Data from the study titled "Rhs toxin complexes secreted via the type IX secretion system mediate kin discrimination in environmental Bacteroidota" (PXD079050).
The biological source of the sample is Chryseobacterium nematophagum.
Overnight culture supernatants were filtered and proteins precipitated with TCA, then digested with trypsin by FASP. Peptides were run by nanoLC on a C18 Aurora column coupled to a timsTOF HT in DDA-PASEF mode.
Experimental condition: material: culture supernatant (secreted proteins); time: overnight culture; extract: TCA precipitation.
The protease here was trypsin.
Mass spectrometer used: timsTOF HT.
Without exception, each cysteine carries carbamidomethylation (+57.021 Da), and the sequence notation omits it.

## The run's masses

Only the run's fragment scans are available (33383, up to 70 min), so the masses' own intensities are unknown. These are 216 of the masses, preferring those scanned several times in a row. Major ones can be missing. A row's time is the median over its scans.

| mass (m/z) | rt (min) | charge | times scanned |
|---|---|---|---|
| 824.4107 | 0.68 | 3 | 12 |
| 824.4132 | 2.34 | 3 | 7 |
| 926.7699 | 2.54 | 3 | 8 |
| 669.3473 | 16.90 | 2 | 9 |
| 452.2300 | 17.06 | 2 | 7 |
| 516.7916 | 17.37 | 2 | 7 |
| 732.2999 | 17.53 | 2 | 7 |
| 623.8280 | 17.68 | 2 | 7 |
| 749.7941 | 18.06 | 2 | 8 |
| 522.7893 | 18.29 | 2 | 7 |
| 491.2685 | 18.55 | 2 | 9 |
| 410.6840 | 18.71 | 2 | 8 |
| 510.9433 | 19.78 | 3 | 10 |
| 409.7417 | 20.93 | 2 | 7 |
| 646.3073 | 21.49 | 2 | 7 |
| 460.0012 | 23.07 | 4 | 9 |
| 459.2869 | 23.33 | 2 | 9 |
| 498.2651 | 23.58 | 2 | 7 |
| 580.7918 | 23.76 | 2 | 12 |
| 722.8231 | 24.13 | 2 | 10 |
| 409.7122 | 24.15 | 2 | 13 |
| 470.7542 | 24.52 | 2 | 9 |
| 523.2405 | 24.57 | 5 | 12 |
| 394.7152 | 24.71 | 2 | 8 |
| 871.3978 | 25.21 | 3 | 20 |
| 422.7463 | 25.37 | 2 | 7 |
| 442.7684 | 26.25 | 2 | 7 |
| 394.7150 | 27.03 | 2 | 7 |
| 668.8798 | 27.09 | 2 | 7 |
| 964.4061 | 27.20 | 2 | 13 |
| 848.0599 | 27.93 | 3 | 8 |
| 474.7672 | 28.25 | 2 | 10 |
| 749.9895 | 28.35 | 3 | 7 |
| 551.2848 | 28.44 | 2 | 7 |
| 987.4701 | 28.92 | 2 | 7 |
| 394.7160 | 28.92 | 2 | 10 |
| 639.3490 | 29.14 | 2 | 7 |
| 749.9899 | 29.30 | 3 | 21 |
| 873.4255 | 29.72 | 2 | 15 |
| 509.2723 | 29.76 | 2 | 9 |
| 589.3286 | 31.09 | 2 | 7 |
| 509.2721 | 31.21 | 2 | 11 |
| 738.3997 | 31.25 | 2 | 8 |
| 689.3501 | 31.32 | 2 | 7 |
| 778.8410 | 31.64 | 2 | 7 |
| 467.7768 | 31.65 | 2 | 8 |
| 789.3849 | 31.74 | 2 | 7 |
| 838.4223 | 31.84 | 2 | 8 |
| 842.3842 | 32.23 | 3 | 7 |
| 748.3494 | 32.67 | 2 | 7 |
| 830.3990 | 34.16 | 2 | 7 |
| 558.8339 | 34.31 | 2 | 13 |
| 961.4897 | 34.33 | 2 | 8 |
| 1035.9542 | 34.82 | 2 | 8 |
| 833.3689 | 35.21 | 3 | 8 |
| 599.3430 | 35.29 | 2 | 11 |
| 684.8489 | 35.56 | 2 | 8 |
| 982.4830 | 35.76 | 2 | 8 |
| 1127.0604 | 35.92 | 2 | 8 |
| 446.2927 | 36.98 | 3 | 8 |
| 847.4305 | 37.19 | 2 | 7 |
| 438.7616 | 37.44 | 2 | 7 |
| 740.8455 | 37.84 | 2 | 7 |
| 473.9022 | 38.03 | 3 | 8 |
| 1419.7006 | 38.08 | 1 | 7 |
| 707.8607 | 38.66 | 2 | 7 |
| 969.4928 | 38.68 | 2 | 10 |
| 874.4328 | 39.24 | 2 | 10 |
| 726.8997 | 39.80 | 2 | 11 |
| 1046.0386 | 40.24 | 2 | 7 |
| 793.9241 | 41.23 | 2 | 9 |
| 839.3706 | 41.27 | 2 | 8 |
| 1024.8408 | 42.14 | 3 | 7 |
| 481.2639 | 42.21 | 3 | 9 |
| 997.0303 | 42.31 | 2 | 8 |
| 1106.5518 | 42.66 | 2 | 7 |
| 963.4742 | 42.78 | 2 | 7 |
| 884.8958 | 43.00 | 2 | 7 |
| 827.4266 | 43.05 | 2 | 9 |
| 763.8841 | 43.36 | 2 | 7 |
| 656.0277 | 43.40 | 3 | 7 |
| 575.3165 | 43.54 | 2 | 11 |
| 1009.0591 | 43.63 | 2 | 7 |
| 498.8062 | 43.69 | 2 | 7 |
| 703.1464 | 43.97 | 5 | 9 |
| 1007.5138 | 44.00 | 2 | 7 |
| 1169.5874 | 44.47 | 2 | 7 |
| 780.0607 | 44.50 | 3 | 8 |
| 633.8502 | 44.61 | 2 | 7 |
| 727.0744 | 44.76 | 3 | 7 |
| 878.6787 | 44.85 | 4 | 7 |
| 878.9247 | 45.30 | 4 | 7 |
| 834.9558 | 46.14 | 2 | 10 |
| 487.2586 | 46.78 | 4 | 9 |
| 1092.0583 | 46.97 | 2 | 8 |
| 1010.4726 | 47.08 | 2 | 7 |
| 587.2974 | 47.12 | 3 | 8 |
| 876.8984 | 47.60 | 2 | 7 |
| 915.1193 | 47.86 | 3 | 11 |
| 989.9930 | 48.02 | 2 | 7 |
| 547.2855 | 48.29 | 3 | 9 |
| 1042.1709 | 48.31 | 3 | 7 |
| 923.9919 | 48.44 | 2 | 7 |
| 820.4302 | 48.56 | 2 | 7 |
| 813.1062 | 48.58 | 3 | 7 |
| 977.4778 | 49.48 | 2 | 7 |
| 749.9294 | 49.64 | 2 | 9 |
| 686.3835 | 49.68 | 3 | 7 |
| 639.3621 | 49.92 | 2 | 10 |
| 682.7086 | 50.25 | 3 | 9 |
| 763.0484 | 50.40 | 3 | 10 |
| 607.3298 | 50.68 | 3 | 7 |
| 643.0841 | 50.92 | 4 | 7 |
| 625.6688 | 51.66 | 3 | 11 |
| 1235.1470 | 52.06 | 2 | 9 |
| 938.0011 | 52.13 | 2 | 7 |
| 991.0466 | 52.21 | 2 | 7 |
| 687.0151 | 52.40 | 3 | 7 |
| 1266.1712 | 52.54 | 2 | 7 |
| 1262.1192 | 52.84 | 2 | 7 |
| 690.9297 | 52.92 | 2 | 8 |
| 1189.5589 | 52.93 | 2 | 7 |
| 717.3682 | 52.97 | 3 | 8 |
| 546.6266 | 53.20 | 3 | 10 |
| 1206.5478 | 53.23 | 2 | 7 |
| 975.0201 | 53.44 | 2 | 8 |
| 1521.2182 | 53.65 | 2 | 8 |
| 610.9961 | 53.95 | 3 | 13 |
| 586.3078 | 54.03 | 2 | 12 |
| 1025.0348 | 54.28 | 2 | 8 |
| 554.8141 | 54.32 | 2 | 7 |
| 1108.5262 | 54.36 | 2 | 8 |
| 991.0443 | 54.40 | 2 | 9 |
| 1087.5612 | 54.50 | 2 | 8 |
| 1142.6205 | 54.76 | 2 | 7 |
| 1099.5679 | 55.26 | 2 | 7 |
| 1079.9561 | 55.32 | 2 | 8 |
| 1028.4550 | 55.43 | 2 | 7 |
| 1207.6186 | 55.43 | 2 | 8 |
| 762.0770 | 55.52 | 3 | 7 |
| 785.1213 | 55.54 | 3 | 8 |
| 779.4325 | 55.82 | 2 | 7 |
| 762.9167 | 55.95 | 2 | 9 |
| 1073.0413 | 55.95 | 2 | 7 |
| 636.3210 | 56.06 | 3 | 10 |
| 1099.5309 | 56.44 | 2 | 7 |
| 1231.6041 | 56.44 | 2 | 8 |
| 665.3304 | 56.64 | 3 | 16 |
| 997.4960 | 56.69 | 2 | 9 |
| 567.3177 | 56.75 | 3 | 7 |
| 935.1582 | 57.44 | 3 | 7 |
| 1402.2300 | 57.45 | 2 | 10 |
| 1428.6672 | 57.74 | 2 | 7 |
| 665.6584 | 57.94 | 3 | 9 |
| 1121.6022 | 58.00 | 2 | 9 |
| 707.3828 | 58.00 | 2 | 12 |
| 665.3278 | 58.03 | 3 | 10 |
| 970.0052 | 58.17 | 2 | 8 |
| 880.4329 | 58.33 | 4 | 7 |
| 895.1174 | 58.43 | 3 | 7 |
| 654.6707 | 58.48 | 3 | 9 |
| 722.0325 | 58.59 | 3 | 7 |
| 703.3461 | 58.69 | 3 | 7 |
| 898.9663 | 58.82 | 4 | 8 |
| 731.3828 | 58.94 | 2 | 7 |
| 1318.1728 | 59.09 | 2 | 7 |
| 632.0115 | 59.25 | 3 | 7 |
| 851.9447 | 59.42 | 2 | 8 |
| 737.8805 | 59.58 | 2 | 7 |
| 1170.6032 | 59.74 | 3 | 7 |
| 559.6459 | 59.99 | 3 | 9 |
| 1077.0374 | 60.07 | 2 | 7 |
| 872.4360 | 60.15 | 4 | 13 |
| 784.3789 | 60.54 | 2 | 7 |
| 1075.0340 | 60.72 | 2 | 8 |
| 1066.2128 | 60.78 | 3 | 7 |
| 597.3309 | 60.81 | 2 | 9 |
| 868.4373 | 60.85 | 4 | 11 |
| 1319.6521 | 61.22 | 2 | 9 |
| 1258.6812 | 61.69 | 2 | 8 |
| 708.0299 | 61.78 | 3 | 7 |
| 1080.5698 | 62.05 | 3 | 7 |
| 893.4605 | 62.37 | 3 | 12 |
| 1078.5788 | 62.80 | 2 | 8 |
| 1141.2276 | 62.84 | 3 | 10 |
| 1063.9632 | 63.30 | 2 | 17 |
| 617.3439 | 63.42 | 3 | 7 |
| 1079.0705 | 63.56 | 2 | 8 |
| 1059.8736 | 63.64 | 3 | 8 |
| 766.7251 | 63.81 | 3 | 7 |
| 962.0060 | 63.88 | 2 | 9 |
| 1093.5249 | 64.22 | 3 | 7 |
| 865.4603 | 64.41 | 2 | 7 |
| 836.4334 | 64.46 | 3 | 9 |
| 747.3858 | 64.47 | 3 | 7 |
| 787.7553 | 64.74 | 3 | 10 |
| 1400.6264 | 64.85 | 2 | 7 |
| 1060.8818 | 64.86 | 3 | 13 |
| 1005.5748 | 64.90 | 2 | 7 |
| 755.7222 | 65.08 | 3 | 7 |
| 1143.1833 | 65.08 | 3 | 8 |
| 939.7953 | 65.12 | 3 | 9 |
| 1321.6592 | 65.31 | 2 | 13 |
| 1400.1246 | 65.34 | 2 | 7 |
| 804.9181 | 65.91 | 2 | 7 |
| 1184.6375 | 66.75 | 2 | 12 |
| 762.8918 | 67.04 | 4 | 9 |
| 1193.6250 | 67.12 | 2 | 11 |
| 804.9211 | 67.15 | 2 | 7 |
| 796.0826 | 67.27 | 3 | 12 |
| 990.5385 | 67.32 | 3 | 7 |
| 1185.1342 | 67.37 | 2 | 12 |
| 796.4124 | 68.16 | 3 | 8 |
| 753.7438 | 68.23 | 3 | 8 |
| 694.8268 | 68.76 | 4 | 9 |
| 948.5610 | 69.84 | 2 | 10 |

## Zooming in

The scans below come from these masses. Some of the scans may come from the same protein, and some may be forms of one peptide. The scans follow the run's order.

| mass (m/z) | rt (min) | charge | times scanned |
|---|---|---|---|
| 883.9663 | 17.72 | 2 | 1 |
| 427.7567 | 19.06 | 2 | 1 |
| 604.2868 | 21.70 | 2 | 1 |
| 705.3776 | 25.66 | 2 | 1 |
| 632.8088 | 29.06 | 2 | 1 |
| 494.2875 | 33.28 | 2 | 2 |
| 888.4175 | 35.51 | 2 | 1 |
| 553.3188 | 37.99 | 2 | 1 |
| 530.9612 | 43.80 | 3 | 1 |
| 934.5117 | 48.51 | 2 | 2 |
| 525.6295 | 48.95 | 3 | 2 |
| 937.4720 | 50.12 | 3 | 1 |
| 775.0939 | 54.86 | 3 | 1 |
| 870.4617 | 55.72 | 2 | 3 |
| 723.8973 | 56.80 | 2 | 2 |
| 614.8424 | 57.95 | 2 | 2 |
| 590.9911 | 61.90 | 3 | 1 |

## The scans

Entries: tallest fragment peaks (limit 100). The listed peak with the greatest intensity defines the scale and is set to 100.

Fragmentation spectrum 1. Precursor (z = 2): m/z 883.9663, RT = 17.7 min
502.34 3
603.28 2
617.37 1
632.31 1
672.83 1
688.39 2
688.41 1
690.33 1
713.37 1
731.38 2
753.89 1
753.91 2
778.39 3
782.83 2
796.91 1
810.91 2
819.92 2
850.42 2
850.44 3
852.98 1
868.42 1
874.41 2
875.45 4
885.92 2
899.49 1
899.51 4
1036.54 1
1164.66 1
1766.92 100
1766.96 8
Marked peaks: 502.34 y4, 603.28 b5, 617.37 y5, 688.39 y6, 713.37 b6-18, 731.38 b6, 753.89 b13^2, 810.91 b14^2, 850.42 b7-18, 868.42 b7, 875.45 prec-17^2, 899.49 y8, 1036.54 y9, 1164.66 y10, 1766.92 prec
What it could be:
* VLTCEKHPNADKLNK	99%
From: Phenylalanine--tRNA ligase beta subunit (pheT, A0A3M7TGJ8)

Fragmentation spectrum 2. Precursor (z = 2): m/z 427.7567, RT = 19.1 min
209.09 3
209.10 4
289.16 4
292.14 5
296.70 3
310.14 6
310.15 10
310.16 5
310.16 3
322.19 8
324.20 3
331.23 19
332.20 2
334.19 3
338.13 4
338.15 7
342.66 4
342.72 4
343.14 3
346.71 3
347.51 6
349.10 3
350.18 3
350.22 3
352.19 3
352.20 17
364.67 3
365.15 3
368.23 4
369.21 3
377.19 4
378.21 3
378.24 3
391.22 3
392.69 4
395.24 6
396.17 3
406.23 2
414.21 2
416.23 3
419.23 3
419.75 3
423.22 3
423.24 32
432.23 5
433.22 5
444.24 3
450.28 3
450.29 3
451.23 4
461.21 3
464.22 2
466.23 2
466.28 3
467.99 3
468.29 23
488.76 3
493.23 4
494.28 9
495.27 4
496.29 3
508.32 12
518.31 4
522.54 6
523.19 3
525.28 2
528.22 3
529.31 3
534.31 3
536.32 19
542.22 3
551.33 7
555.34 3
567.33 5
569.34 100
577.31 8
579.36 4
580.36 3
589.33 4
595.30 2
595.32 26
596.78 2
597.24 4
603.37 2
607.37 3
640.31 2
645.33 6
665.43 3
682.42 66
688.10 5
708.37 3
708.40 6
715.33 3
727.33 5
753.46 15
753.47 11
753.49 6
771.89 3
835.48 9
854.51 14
Marked peaks: 310.15 internal-THA, 322.19 internal-HAI, 331.23 y3, 334.19 internal-ITH-18, 352.20 internal-ITH, 368.23 y7-18^2, 369.21 b4-18, 423.24 internal-AITH, 468.29 y4, 551.33 y5-18, 569.34 y5, 577.31 b6-18, 595.32 b6, 682.42 y6, 708.40 b7, 753.46 y7, 854.51 prec
What it could be:
* TAITHAIK	99%
From: Phenylalanine--tRNA ligase beta subunit (pheT, A0A3M7TGJ8)

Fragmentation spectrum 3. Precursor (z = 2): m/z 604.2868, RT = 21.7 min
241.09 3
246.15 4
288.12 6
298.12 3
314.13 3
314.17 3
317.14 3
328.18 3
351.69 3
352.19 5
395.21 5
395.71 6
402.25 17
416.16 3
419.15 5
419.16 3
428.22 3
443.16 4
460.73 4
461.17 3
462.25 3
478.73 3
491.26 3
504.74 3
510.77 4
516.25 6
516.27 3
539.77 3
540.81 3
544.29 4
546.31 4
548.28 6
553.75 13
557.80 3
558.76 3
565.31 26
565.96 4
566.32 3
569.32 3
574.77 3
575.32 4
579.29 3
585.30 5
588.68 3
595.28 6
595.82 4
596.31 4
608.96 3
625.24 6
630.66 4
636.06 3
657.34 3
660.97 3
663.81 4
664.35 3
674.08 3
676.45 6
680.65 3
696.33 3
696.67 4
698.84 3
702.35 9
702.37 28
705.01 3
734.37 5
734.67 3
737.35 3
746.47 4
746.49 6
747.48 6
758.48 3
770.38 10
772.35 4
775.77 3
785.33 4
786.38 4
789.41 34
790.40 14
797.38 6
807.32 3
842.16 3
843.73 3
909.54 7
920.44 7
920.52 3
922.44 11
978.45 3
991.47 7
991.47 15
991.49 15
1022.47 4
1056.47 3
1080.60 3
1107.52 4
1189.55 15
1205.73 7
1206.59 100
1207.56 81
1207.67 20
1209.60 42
Marked peaks: 246.15 y2, 288.12 b3, 351.69 y6^2, 395.21 y7^2, 402.25 y4, 419.16 b4, 548.28 y5-17, 553.75 y10^2, 565.31 y5, 595.28 prec-18^2, 625.24 b6-18, 702.37 y6, 789.41 y7, 920.44 y8, 991.47 y9, 1207.56 prec
What it could be:
* TDAMSHYGVAR	99%
From: Phenylalanine--tRNA ligase beta subunit (pheT, A0A3M7TGJ8)

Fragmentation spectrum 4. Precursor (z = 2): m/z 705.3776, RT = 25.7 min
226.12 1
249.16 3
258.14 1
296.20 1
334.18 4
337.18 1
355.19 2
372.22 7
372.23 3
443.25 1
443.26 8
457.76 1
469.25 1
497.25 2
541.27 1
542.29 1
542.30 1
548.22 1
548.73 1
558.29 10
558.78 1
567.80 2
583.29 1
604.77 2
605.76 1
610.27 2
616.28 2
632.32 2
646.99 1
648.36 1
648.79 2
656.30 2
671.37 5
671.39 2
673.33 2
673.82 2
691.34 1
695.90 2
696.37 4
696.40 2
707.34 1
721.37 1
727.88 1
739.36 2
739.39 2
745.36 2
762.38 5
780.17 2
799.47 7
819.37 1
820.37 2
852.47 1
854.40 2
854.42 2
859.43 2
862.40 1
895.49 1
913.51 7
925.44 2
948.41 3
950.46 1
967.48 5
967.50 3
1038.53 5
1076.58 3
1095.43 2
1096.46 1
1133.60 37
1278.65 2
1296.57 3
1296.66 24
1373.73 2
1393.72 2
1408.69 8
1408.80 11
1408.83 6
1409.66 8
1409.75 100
Marked peaks: 249.16 a2, 258.14 y2-17, 334.18 b3, 355.19 y3-17, 372.22 y3, 443.26 y4, 497.25 b4, 558.29 y5, 558.78 y10-17^2, 632.32 b11^2, 671.37 y6, 696.37 prec-18^2, 721.37 b6-18, 739.39 b6, 799.47 y7, 852.47 b7, 895.49 y8-18, 913.51 y8, 950.46 b8-17, 967.48 b8, 1038.53 b9, 1076.58 y9, 1133.60 y10, 1278.65 y11-18, 1296.66 y11, 1409.75 prec
What it could be:
* IYGYNKIDAPQK	99%
From: Phenylalanine--tRNA ligase beta subunit (pheT, A0A3M7TGJ8)

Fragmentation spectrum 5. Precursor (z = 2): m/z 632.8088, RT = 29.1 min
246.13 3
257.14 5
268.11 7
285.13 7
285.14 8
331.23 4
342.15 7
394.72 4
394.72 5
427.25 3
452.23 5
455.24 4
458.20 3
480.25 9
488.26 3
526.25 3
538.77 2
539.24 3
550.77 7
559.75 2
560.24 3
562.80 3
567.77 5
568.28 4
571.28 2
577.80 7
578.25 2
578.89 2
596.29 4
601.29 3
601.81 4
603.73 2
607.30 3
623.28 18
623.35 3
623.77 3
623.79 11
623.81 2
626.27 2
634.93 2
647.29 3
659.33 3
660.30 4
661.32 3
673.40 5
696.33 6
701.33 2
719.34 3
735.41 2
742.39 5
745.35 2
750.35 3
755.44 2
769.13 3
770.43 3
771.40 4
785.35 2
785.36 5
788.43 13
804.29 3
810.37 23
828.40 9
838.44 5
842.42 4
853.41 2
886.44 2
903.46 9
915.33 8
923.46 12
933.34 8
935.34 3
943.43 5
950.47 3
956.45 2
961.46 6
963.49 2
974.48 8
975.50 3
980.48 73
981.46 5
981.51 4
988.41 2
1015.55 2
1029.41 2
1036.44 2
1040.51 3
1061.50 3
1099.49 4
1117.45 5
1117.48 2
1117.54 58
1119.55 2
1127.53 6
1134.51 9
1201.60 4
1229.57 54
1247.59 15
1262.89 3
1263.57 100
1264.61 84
Marked peaks: 257.14 a2, 285.14 b2, 342.15 b3, 427.25 a4, 455.24 b4, 480.25 y4, 550.77 y10-17^2, 578.25 y5-17, 623.81 prec-18^2, 696.33 y6, 785.36 b7, 810.37 y7, 923.46 y8, 943.43 b9, 980.48 y9, 1117.54 y10, 1264.61 prec
What it could be:
* FHGLNTDASFR	99%
From: Phenylalanine--tRNA ligase beta subunit (pheT, A0A3M7TGJ8)

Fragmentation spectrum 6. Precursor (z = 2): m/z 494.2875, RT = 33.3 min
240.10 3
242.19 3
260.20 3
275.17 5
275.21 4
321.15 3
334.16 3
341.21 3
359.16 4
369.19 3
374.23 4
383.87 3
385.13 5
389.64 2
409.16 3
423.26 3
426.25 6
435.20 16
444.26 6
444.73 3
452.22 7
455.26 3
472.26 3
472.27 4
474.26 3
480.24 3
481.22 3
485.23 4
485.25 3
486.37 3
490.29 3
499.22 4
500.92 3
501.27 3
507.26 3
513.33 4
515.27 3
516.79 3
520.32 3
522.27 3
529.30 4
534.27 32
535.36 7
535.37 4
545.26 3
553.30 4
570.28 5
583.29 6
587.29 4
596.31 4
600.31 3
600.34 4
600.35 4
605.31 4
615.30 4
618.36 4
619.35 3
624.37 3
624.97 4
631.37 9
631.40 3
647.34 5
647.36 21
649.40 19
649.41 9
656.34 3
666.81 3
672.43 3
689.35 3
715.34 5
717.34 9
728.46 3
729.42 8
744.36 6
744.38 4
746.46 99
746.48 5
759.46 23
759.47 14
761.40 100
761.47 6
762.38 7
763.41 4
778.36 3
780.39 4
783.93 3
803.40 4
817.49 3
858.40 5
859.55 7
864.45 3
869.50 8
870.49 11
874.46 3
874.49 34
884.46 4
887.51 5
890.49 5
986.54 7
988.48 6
Marked peaks: 435.20 y4, 534.27 y5, 535.36 b5-18, 647.36 y6, 744.38 y7-17, 761.40 y7, 874.49 y8
What it could be:
* ILNIVCGAK	99%
From: Phenylalanine--tRNA ligase beta subunit (pheT, A0A3M7TGJ8)

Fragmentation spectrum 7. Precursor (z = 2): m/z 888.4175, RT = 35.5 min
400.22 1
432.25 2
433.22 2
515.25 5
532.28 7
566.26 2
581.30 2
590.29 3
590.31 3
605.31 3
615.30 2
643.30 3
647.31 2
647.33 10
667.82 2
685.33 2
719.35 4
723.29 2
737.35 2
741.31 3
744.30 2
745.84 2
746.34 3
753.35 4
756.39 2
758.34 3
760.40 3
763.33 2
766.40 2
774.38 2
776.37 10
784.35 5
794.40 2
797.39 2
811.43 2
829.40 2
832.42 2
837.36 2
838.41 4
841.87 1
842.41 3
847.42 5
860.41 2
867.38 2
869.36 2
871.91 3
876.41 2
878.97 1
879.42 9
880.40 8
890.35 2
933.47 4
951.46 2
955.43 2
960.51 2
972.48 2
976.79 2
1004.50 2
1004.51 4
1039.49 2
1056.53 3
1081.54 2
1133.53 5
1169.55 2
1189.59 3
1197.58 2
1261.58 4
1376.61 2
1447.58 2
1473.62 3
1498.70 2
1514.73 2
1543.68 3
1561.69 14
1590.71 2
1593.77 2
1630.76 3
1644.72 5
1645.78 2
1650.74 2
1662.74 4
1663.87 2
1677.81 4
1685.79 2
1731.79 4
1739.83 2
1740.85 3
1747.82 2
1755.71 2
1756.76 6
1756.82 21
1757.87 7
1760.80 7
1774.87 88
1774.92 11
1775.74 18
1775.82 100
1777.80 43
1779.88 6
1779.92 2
Marked peaks: 400.22 b4, 515.25 b5, 643.30 b6, 647.33 y5, 741.31 b7-17, 745.84 y12^2, 758.34 b7, 776.37 y6, 869.36 b8-18, 879.42 prec-18^2, 1133.53 y9, 1261.58 y10, 1376.61 y11, 1473.62 y12-17, 1543.68 y13-18, 1561.69 y13, 1644.72 y14-18, 1662.74 y14, 1775.82 prec
What it could be:
* LTANDQDELENTWAR	99%
From: Phenylalanine--tRNA ligase beta subunit (pheT, A0A3M7TGJ8)
Further peaks fit a co-eluting peptide: VPTSAEWATLNTNNTR, 2+, precursor 887.94. Ions: 719.35 y6, 832.42 y7, 842.41 b8, 1004.51 y9

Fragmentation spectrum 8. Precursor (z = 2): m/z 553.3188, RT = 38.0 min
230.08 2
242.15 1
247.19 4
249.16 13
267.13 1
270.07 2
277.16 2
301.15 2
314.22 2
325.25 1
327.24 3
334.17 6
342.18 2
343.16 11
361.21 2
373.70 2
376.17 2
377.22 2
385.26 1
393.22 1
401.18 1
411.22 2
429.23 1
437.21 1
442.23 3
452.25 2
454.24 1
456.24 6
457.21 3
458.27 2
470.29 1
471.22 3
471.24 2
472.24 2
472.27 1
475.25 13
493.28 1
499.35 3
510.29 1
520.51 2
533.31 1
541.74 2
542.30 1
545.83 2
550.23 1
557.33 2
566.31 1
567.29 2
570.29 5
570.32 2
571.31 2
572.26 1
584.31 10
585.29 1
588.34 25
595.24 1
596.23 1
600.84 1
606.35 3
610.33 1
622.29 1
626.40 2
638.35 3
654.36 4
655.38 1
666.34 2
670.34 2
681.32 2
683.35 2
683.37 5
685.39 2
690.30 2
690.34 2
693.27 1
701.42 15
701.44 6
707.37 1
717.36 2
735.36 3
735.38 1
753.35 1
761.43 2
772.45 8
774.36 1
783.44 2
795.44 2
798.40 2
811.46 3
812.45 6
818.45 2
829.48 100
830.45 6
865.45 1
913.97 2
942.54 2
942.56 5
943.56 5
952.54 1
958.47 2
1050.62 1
Marked peaks: 242.15 internal-IGA, 249.16 a2, 277.16 b2, 334.17 b3, 343.16 internal-IND, 361.21 y3, 442.23 internal-INDV, 456.24 internal-IIND, 475.25 y4, 570.32 y5-18, 571.31 y5-17, 588.34 y5, 701.42 y6, 772.45 y7, 812.45 y8-17, 829.48 y8, 942.56 y9, 943.56 y9 iso1
What it could be:
* YIGAIINDVK	99%
From: Phenylalanine--tRNA ligase beta subunit (pheT, A0A3M7TGJ8)

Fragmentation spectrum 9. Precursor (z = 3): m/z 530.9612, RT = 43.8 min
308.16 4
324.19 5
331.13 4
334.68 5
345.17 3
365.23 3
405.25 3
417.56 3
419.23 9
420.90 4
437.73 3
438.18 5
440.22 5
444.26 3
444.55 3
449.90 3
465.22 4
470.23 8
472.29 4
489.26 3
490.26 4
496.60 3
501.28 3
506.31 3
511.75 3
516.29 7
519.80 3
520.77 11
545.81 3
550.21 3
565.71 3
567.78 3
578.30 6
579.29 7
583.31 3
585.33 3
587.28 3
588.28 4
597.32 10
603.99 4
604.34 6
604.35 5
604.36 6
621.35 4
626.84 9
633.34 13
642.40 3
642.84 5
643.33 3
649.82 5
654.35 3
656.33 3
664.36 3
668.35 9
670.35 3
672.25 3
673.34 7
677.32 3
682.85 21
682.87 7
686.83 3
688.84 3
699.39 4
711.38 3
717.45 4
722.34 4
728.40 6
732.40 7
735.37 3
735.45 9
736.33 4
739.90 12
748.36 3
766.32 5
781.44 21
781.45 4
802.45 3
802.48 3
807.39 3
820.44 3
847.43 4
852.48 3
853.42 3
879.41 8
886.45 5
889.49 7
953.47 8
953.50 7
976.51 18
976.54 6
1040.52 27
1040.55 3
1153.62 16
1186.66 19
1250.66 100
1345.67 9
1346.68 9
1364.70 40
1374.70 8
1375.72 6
Marked peaks: 324.19 b3-17, 334.68 y5^2, 440.22 y7-17^2, 470.23 internal-PLSGD, 511.75 y9-18^2, 520.77 y9^2, 583.31 internal-PLSGDL, 597.32 y4, 604.35 y5-64, 621.35 b6-17, 668.35 y5, 682.85 y12^2, 781.44 y6, 889.49 y8-64, 953.50 y8, 976.54 b10-18, 1040.52 y9, 1153.62 y10, 1186.66 y11-64, 1250.66 y11, 1346.68 y12-18, 1364.70 y12
What it could be:
* LLNPLSGDLAFM(ox)RK	99%
From: Phenylalanine--tRNA ligase beta subunit (pheT, A0A3M7TGJ8)

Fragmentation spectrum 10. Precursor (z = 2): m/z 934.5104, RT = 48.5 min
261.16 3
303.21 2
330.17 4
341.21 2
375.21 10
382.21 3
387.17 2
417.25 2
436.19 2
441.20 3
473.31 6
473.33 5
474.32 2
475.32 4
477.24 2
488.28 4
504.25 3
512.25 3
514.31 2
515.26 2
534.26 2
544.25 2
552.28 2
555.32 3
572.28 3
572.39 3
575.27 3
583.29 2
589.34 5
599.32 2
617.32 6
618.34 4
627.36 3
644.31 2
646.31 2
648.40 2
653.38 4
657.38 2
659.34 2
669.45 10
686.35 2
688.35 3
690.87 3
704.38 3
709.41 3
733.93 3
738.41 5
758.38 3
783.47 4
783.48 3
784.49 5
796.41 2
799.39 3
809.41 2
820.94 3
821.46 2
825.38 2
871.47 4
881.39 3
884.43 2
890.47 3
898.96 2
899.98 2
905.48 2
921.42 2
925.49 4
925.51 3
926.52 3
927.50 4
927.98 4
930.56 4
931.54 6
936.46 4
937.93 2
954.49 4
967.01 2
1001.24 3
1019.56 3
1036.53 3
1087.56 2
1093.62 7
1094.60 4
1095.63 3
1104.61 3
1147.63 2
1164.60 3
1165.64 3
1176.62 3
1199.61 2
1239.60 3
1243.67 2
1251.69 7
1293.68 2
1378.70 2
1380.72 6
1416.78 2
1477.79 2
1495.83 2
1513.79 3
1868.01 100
Marked peaks: 303.21 y2, 473.33 y4, 488.28 b4, 572.39 y5, 589.34 a5, 599.32 b5-18, 617.32 b5, 669.45 y6, 686.35 b6-18, 690.87 y12^2, 738.41 y13-18^2, 758.38 b7-17, 783.48 y7, 820.94 y14^2, 921.42 b8-17, 925.51 prec-18^2, 930.56 y8, 1093.62 y9, 1147.63 y10-17, 1251.69 y11, 1380.72 y12, 1868.01 prec
What it could be:
* NIFLESAYFNPVAVRK	99%
From: Phenylalanine--tRNA ligase beta subunit (pheT, A0A3M7TGJ8)

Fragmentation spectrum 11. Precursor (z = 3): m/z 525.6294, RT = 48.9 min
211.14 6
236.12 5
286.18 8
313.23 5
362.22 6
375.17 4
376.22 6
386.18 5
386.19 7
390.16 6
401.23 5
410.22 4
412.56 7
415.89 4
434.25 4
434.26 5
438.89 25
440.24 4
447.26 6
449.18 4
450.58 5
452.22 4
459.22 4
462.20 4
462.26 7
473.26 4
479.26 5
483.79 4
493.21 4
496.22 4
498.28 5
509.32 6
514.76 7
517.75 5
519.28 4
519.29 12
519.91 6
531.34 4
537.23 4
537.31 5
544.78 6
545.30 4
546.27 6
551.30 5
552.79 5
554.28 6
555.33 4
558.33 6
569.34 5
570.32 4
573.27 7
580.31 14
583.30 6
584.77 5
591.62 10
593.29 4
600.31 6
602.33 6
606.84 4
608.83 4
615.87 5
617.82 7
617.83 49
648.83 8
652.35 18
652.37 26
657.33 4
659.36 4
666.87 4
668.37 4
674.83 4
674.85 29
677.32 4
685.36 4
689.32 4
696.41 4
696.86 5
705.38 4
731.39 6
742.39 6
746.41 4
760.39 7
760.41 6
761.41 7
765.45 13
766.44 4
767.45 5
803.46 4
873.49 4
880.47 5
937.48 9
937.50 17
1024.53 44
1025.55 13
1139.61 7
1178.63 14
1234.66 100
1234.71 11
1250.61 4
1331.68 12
Compared with scan 9, the neutral mass is about 16.00 Da lighter. Moved by the same mass: scan 9's y5 to 652.35, y6 to 765.45, y8 to 937.50, y9 to 1024.53, y11 to 1234.66.
Marked peaks: 286.18 y2-17, 313.23 a3, 434.25 y3, 583.30 internal-PLSGDL, 608.83 y11-18^2, 617.83 y11^2, 652.35 y5, 674.85 y12^2, 731.39 y13^2, 765.45 y6, 880.47 y7, 937.50 y8, 1024.53 y9, 1234.66 y11, 1331.68 y12-17
What it could be:
* LLNPLSGDLAFMRK	99%
From: Phenylalanine--tRNA ligase beta subunit (pheT, A0A3M7TGJ8)

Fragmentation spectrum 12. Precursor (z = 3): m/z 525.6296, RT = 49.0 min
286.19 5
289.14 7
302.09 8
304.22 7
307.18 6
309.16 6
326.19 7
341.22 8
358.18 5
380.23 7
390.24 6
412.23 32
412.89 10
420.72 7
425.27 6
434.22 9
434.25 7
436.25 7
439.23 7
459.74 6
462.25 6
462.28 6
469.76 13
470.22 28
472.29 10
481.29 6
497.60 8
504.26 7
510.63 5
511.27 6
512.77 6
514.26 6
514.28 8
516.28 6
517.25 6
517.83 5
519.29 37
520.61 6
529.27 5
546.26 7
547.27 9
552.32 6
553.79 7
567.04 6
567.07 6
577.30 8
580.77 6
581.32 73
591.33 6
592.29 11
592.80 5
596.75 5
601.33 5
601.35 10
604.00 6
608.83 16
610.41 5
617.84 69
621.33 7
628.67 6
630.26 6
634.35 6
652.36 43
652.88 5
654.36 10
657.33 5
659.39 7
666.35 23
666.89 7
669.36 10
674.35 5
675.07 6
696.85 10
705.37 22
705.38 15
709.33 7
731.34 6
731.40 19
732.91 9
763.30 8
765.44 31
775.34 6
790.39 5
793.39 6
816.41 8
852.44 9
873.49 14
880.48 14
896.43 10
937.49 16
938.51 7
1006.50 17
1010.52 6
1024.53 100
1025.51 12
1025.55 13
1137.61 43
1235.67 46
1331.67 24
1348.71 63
Same precursor as scan 11 and at about the same time. The peaks in common include that scan's y3, y5, y6, y7, y8, y9, y11^2 and y13^2.
Marked peaks: 341.22 b3, 412.23 y11^3, 434.25 y3, 470.22 internal-PLSGD, 504.26 y9-17^2, 512.77 y9^2, 581.32 y4, 608.83 y11-18^2, 617.84 y11^2, 652.36 y5, 666.35 y12-17^2, 731.40 y13^2, 765.44 y6, 880.48 y7, 937.49 y8, 1006.50 y9-18, 1024.53 y9, 1137.61 y10, 1331.67 y12-17, 1348.71 y12
What it could be:
* LLNPLSGDLAFMRK	99%
From: Phenylalanine--tRNA ligase beta subunit (pheT, A0A3M7TGJ8)

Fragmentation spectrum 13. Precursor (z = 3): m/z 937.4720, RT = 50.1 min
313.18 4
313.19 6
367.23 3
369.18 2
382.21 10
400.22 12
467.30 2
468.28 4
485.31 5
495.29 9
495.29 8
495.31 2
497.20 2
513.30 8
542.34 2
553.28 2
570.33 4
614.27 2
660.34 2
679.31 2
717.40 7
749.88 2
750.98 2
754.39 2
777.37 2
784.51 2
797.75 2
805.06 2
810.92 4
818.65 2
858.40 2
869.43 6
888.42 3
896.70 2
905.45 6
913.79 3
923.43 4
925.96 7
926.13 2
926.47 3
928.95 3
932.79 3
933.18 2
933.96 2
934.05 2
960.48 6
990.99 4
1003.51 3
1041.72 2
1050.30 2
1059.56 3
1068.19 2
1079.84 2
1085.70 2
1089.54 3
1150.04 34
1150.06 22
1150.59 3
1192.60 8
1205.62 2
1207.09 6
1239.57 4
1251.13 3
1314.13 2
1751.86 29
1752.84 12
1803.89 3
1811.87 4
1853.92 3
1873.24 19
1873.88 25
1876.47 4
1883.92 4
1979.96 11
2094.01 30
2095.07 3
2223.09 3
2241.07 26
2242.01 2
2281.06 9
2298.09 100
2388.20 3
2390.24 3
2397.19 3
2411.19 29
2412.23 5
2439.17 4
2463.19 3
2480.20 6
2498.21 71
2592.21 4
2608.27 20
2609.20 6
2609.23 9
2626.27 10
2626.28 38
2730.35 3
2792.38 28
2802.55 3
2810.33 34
Marked peaks: 313.19 b3, 382.21 b4-18, 400.22 b4, 485.31 a5, 495.29 b5-18, 513.30 b5, 570.33 b6, 717.40 b7, 777.37 y7, 810.92 y15^2, 888.42 y8-17, 905.45 y8, 913.79 y25^3, 925.96 y17^2, 960.48 b9, 1059.56 b10, 1192.60 y11, 1751.86 y16, 1979.96 y18, 2094.01 y19, 2223.09 y20-18, 2241.07 y20, 2281.06 y21-17, 2298.09 y21, 2411.19 y22, 2480.20 y23-18, 2498.21 y23, 2608.27 y24-18, 2609.23 y24-17, 2626.27 y24
What it could be:
* ALQSLGFNEVMNNSLTSVKDETDAVK	99%
From: Phenylalanine--tRNA ligase beta subunit (pheT, A0A3M7TGJ8)

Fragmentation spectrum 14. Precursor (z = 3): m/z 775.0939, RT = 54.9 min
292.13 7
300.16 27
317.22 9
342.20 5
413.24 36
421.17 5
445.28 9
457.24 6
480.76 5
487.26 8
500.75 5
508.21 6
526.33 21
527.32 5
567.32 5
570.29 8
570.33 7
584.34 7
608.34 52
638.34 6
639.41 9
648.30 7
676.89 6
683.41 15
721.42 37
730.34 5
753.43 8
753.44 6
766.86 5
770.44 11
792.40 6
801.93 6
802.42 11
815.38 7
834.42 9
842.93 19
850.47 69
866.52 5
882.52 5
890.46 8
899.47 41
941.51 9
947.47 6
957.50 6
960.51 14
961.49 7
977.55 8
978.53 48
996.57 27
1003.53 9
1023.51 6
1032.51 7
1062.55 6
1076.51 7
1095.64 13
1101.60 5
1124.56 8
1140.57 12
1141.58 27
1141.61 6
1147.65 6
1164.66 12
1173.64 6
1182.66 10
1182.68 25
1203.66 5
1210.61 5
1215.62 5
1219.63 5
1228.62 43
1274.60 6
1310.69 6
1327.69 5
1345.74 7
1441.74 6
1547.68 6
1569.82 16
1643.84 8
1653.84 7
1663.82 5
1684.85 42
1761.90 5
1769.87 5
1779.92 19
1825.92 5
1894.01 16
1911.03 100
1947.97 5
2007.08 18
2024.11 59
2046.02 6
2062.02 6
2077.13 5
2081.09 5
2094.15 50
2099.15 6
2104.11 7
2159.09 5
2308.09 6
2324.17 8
Marked peaks: 292.13 internal-YQ, 300.16 b3, 317.22 y3, 342.20 internal-LID, 413.24 b4, 421.17 internal-YQE, 445.28 y4, 457.24 internal-DKNV, 480.76 y8-18^2, 526.33 b5, 608.34 y5, 639.41 b6, 721.42 y6, 801.93 b14^2, 834.42 y14-17^2, 842.93 y14^2, 850.47 y7, 882.52 b8, 890.46 y15-18^2, 899.47 y15^2, 960.51 y8-18, 961.49 y8-17, 978.53 y8, 996.57 b9, 1095.64 b10, 1124.56 y9-17, 1141.58 y9, 1164.66 b11-18, 1182.68 b11, 1210.61 y10-18, 1228.62 y10, 1327.69 y11, 1345.74 b12, 1441.74 y12, 1569.82 y13, 1684.85 y14, 1779.92 y15-18, 1894.01 y16-17, 1911.03 y16, 2007.08 b17, 2024.11 y17, 2077.13 y18-18
What it could be:
* DLALLIDKNVSYQELYQVAK	99%
From: Phenylalanine--tRNA ligase beta subunit (pheT, A0A3M7TGJ8)

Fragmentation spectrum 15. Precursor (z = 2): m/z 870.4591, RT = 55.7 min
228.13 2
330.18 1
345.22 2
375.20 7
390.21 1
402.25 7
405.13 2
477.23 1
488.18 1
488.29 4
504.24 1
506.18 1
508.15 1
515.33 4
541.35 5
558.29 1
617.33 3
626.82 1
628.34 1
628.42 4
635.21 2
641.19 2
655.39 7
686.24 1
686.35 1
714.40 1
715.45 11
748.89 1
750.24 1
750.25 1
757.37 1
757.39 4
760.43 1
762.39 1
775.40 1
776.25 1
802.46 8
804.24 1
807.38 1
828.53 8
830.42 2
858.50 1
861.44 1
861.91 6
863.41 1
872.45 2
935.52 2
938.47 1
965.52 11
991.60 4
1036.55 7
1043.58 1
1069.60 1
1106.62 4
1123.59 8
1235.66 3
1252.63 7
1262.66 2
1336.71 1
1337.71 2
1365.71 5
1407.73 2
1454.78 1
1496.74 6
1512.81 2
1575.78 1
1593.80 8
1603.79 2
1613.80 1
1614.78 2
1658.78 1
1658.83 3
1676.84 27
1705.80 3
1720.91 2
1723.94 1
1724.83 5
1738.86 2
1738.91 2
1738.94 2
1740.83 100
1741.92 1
Relative to scan 10, this peptide measures about 128.10 Da lighter. The peaks in common include scan 10's b4 and b5. Moved by the same mass: scan 10's y4 to 345.22 (y3 here), y6 to 541.35 (y5 here), y7 to 655.39 (y6 here), y8 to 802.46 (y7 here), y9 to 965.52 (y8 here).
Marked peaks: 228.13 b2, 345.22 y3, 375.20 b3, 390.21 internal-FLE, 477.23 internal-FLES, 488.29 b4, 541.35 y5, 617.33 b5, 626.82 y11^2, 655.39 y6, 686.35 b6-18, 757.39 b7-18, 775.40 b7, 802.46 y7, 861.44 prec-18^2, 938.47 b8, 965.52 y8, 1036.55 y9, 1123.59 y10, 1252.63 y11, 1365.71 y12
What it could be:
* NIFLESAYFNPVAVR	99%
From: Phenylalanine--tRNA ligase beta subunit (pheT, A0A3M7TGJ8)
Further peaks fit a co-eluting peptide: M(ox)PCTEDYLSLILNR, 2+, precursor 870.92. Ions: 402.25 y3, 405.13 b3, 506.18 b4, 515.33 y4, 628.42 y5, 635.21 b5, 715.45 y6, 828.53 y7, 991.60 y8, 1106.62 y9, 1235.66 y10, 1336.71 y11, 1496.74 y12, 1593.80 y13

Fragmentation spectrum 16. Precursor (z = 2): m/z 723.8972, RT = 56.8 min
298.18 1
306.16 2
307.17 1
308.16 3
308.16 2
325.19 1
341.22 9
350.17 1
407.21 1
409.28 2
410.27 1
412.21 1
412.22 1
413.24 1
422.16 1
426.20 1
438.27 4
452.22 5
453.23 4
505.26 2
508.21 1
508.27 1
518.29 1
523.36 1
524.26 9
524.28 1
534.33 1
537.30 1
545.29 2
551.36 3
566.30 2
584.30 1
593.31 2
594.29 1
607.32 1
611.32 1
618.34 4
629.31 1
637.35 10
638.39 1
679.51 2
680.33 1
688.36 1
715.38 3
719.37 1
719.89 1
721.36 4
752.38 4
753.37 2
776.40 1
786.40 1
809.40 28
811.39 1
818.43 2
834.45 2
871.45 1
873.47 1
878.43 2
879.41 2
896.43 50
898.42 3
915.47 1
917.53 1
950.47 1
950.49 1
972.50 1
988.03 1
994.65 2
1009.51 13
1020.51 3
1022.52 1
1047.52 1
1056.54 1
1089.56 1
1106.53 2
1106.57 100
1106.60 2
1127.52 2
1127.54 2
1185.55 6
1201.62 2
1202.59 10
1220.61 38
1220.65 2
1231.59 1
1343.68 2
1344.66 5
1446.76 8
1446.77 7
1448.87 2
Relative to scan 11, the neutral mass is about 128.09 Da lighter. Moved by the same mass: that scan's y3 to 306.16 (y2 here), y5 to 524.26 (y4 here), y6 to 637.35 (y5 here), y7 to 752.38 (y6 here), y9 to 896.43 (y8 here).
Marked peaks: 298.18 internal-PLS, 306.16 y2, 341.22 b3, 412.22 internal-NPLS, 438.27 b4, 453.23 y3, 505.26 y9^2, 523.36 a5, 524.26 y4, 534.33 b5-17, 551.36 b5, 637.35 y5, 638.39 b6, 715.38 prec-17^2, 752.38 y6, 809.40 y7, 878.43 y8-18, 879.41 y8-17, 896.43 y8, 1009.51 y9, 1089.56 y10-17, 1106.57 y10, 1202.59 y11-18, 1220.61 y11, 1446.77 prec
What it could be:
* LLNPLSGDLAFMR	99%
From: Phenylalanine--tRNA ligase beta subunit (pheT, A0A3M7TGJ8)

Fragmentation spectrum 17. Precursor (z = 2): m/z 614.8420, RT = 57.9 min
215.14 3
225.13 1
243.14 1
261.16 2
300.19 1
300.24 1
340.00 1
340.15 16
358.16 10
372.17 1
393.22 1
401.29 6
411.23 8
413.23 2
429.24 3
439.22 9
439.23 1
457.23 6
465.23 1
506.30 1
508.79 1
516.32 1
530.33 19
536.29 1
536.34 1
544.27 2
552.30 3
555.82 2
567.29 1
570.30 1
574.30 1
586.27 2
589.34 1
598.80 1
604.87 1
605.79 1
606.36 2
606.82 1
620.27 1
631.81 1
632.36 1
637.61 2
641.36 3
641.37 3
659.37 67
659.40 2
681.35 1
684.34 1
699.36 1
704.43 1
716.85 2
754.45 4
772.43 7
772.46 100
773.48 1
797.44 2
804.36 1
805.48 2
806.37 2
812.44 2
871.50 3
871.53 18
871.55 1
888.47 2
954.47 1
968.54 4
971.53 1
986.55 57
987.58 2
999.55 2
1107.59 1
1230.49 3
Marked peaks: 215.14 a2, 225.13 b2-18, 243.14 b2, 340.15 b3-18, 358.16 b3, 372.17 internal-IEE, 401.29 y3, 429.24 a4, 439.22 b4-18, 457.23 b4, 530.33 y4, 552.30 b5-18, 641.36 y5-18, 659.37 y5, 681.35 b6-18, 699.36 b6, 754.45 y6-18, 772.46 y6, 871.53 y7, 968.54 y8-18, 986.55 y8
What it could be:
* EIDVIEEILR	99%
From: Phenylalanine--tRNA ligase beta subunit (pheT, A0A3M7TGJ8)

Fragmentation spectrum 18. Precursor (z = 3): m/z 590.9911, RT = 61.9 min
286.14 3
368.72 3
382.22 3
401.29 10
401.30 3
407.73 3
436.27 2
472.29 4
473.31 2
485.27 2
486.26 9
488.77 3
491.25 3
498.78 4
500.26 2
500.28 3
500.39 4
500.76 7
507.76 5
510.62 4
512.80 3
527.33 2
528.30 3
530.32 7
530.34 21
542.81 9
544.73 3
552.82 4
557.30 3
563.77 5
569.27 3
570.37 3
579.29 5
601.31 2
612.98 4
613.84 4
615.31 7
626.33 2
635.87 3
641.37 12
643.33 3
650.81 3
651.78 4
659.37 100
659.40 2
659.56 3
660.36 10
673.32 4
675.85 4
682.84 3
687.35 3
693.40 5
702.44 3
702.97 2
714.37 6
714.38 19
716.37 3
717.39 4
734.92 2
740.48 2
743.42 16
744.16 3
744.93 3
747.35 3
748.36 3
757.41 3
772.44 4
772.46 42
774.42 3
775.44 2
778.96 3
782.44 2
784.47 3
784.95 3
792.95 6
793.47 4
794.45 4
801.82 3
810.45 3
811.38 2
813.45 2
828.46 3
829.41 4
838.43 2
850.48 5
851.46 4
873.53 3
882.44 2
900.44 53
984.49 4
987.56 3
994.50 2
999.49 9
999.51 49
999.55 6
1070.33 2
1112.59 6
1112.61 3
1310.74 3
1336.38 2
Relative to scan 17, the neutral mass is about 542.28 Da heavier. Shared peaks include scan 17's y3, y4, y5 and y6. Shifted by that mass: scan 17's b3 to 900.44 (b8 here), b4 to 999.51 (b9 here).
Marked peaks: 286.14 b3, 401.29 y3, 436.27 y7^2, 485.27 y8-17^2, 491.25 b9-18^2, 500.26 b9^2, 500.28 internal-TREI, 530.34 y4, 641.37 y5-18, 659.37 y5, 743.42 y12^2, 772.46 y6, 792.95 y13^2, 882.44 b8-18, 900.44 b8, 999.51 b9, 1112.59 b10
What it could be:
* ADVTREIDVIEEILR	99%
From: Phenylalanine--tRNA ligase beta subunit (pheT, A0A3M7TGJ8)

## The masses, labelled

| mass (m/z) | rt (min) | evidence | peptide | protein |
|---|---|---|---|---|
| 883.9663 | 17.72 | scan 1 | VLTCEKHPNADKLNK | pheT |
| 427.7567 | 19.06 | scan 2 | TAITHAIK | pheT |
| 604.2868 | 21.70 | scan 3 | TDAMSHYGVAR | pheT |
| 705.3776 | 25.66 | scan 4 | IYGYNKIDAPQK | pheT |
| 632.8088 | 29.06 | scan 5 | FHGLNTDASFR | pheT |
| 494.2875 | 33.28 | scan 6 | ILNIVCGAK | pheT |
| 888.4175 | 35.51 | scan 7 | LTANDQDELENTWAR | pheT |
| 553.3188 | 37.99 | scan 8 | YIGAIINDVK | pheT |
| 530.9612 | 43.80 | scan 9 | LLNPLSGDLAFM(ox)RK | pheT |
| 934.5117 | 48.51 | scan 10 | NIFLESAYFNPVAVRK | pheT |
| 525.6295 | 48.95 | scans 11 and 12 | LLNPLSGDLAFMRK | pheT |
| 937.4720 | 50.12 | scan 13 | ALQSLGFNEVMNNSLTSVKDETDAVK | pheT |
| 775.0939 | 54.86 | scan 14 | DLALLIDKNVSYQELYQVAK | pheT |
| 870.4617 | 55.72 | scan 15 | NIFLESAYFNPVAVR | pheT |
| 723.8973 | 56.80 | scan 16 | LLNPLSGDLAFMR | pheT |
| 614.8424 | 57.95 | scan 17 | EIDVIEEILR | pheT |
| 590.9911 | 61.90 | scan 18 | ADVTREIDVIEEILR | pheT |

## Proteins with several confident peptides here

- Scans 1, 2, 3, 4, 5, 6, 7, 8, 9, 10, 11, 12, 13, 14, 15, 16, 17 and 18: 16 peptides of Phenylalanine--tRNA ligase beta subunit (pheT, A0A3M7TGJ8). These scans cover residues 53-67, 77-85, 176-186, 230-239, 345-360, 364-374, 386-393, 468-494, 502-556 and 714-733 of its 800 residues.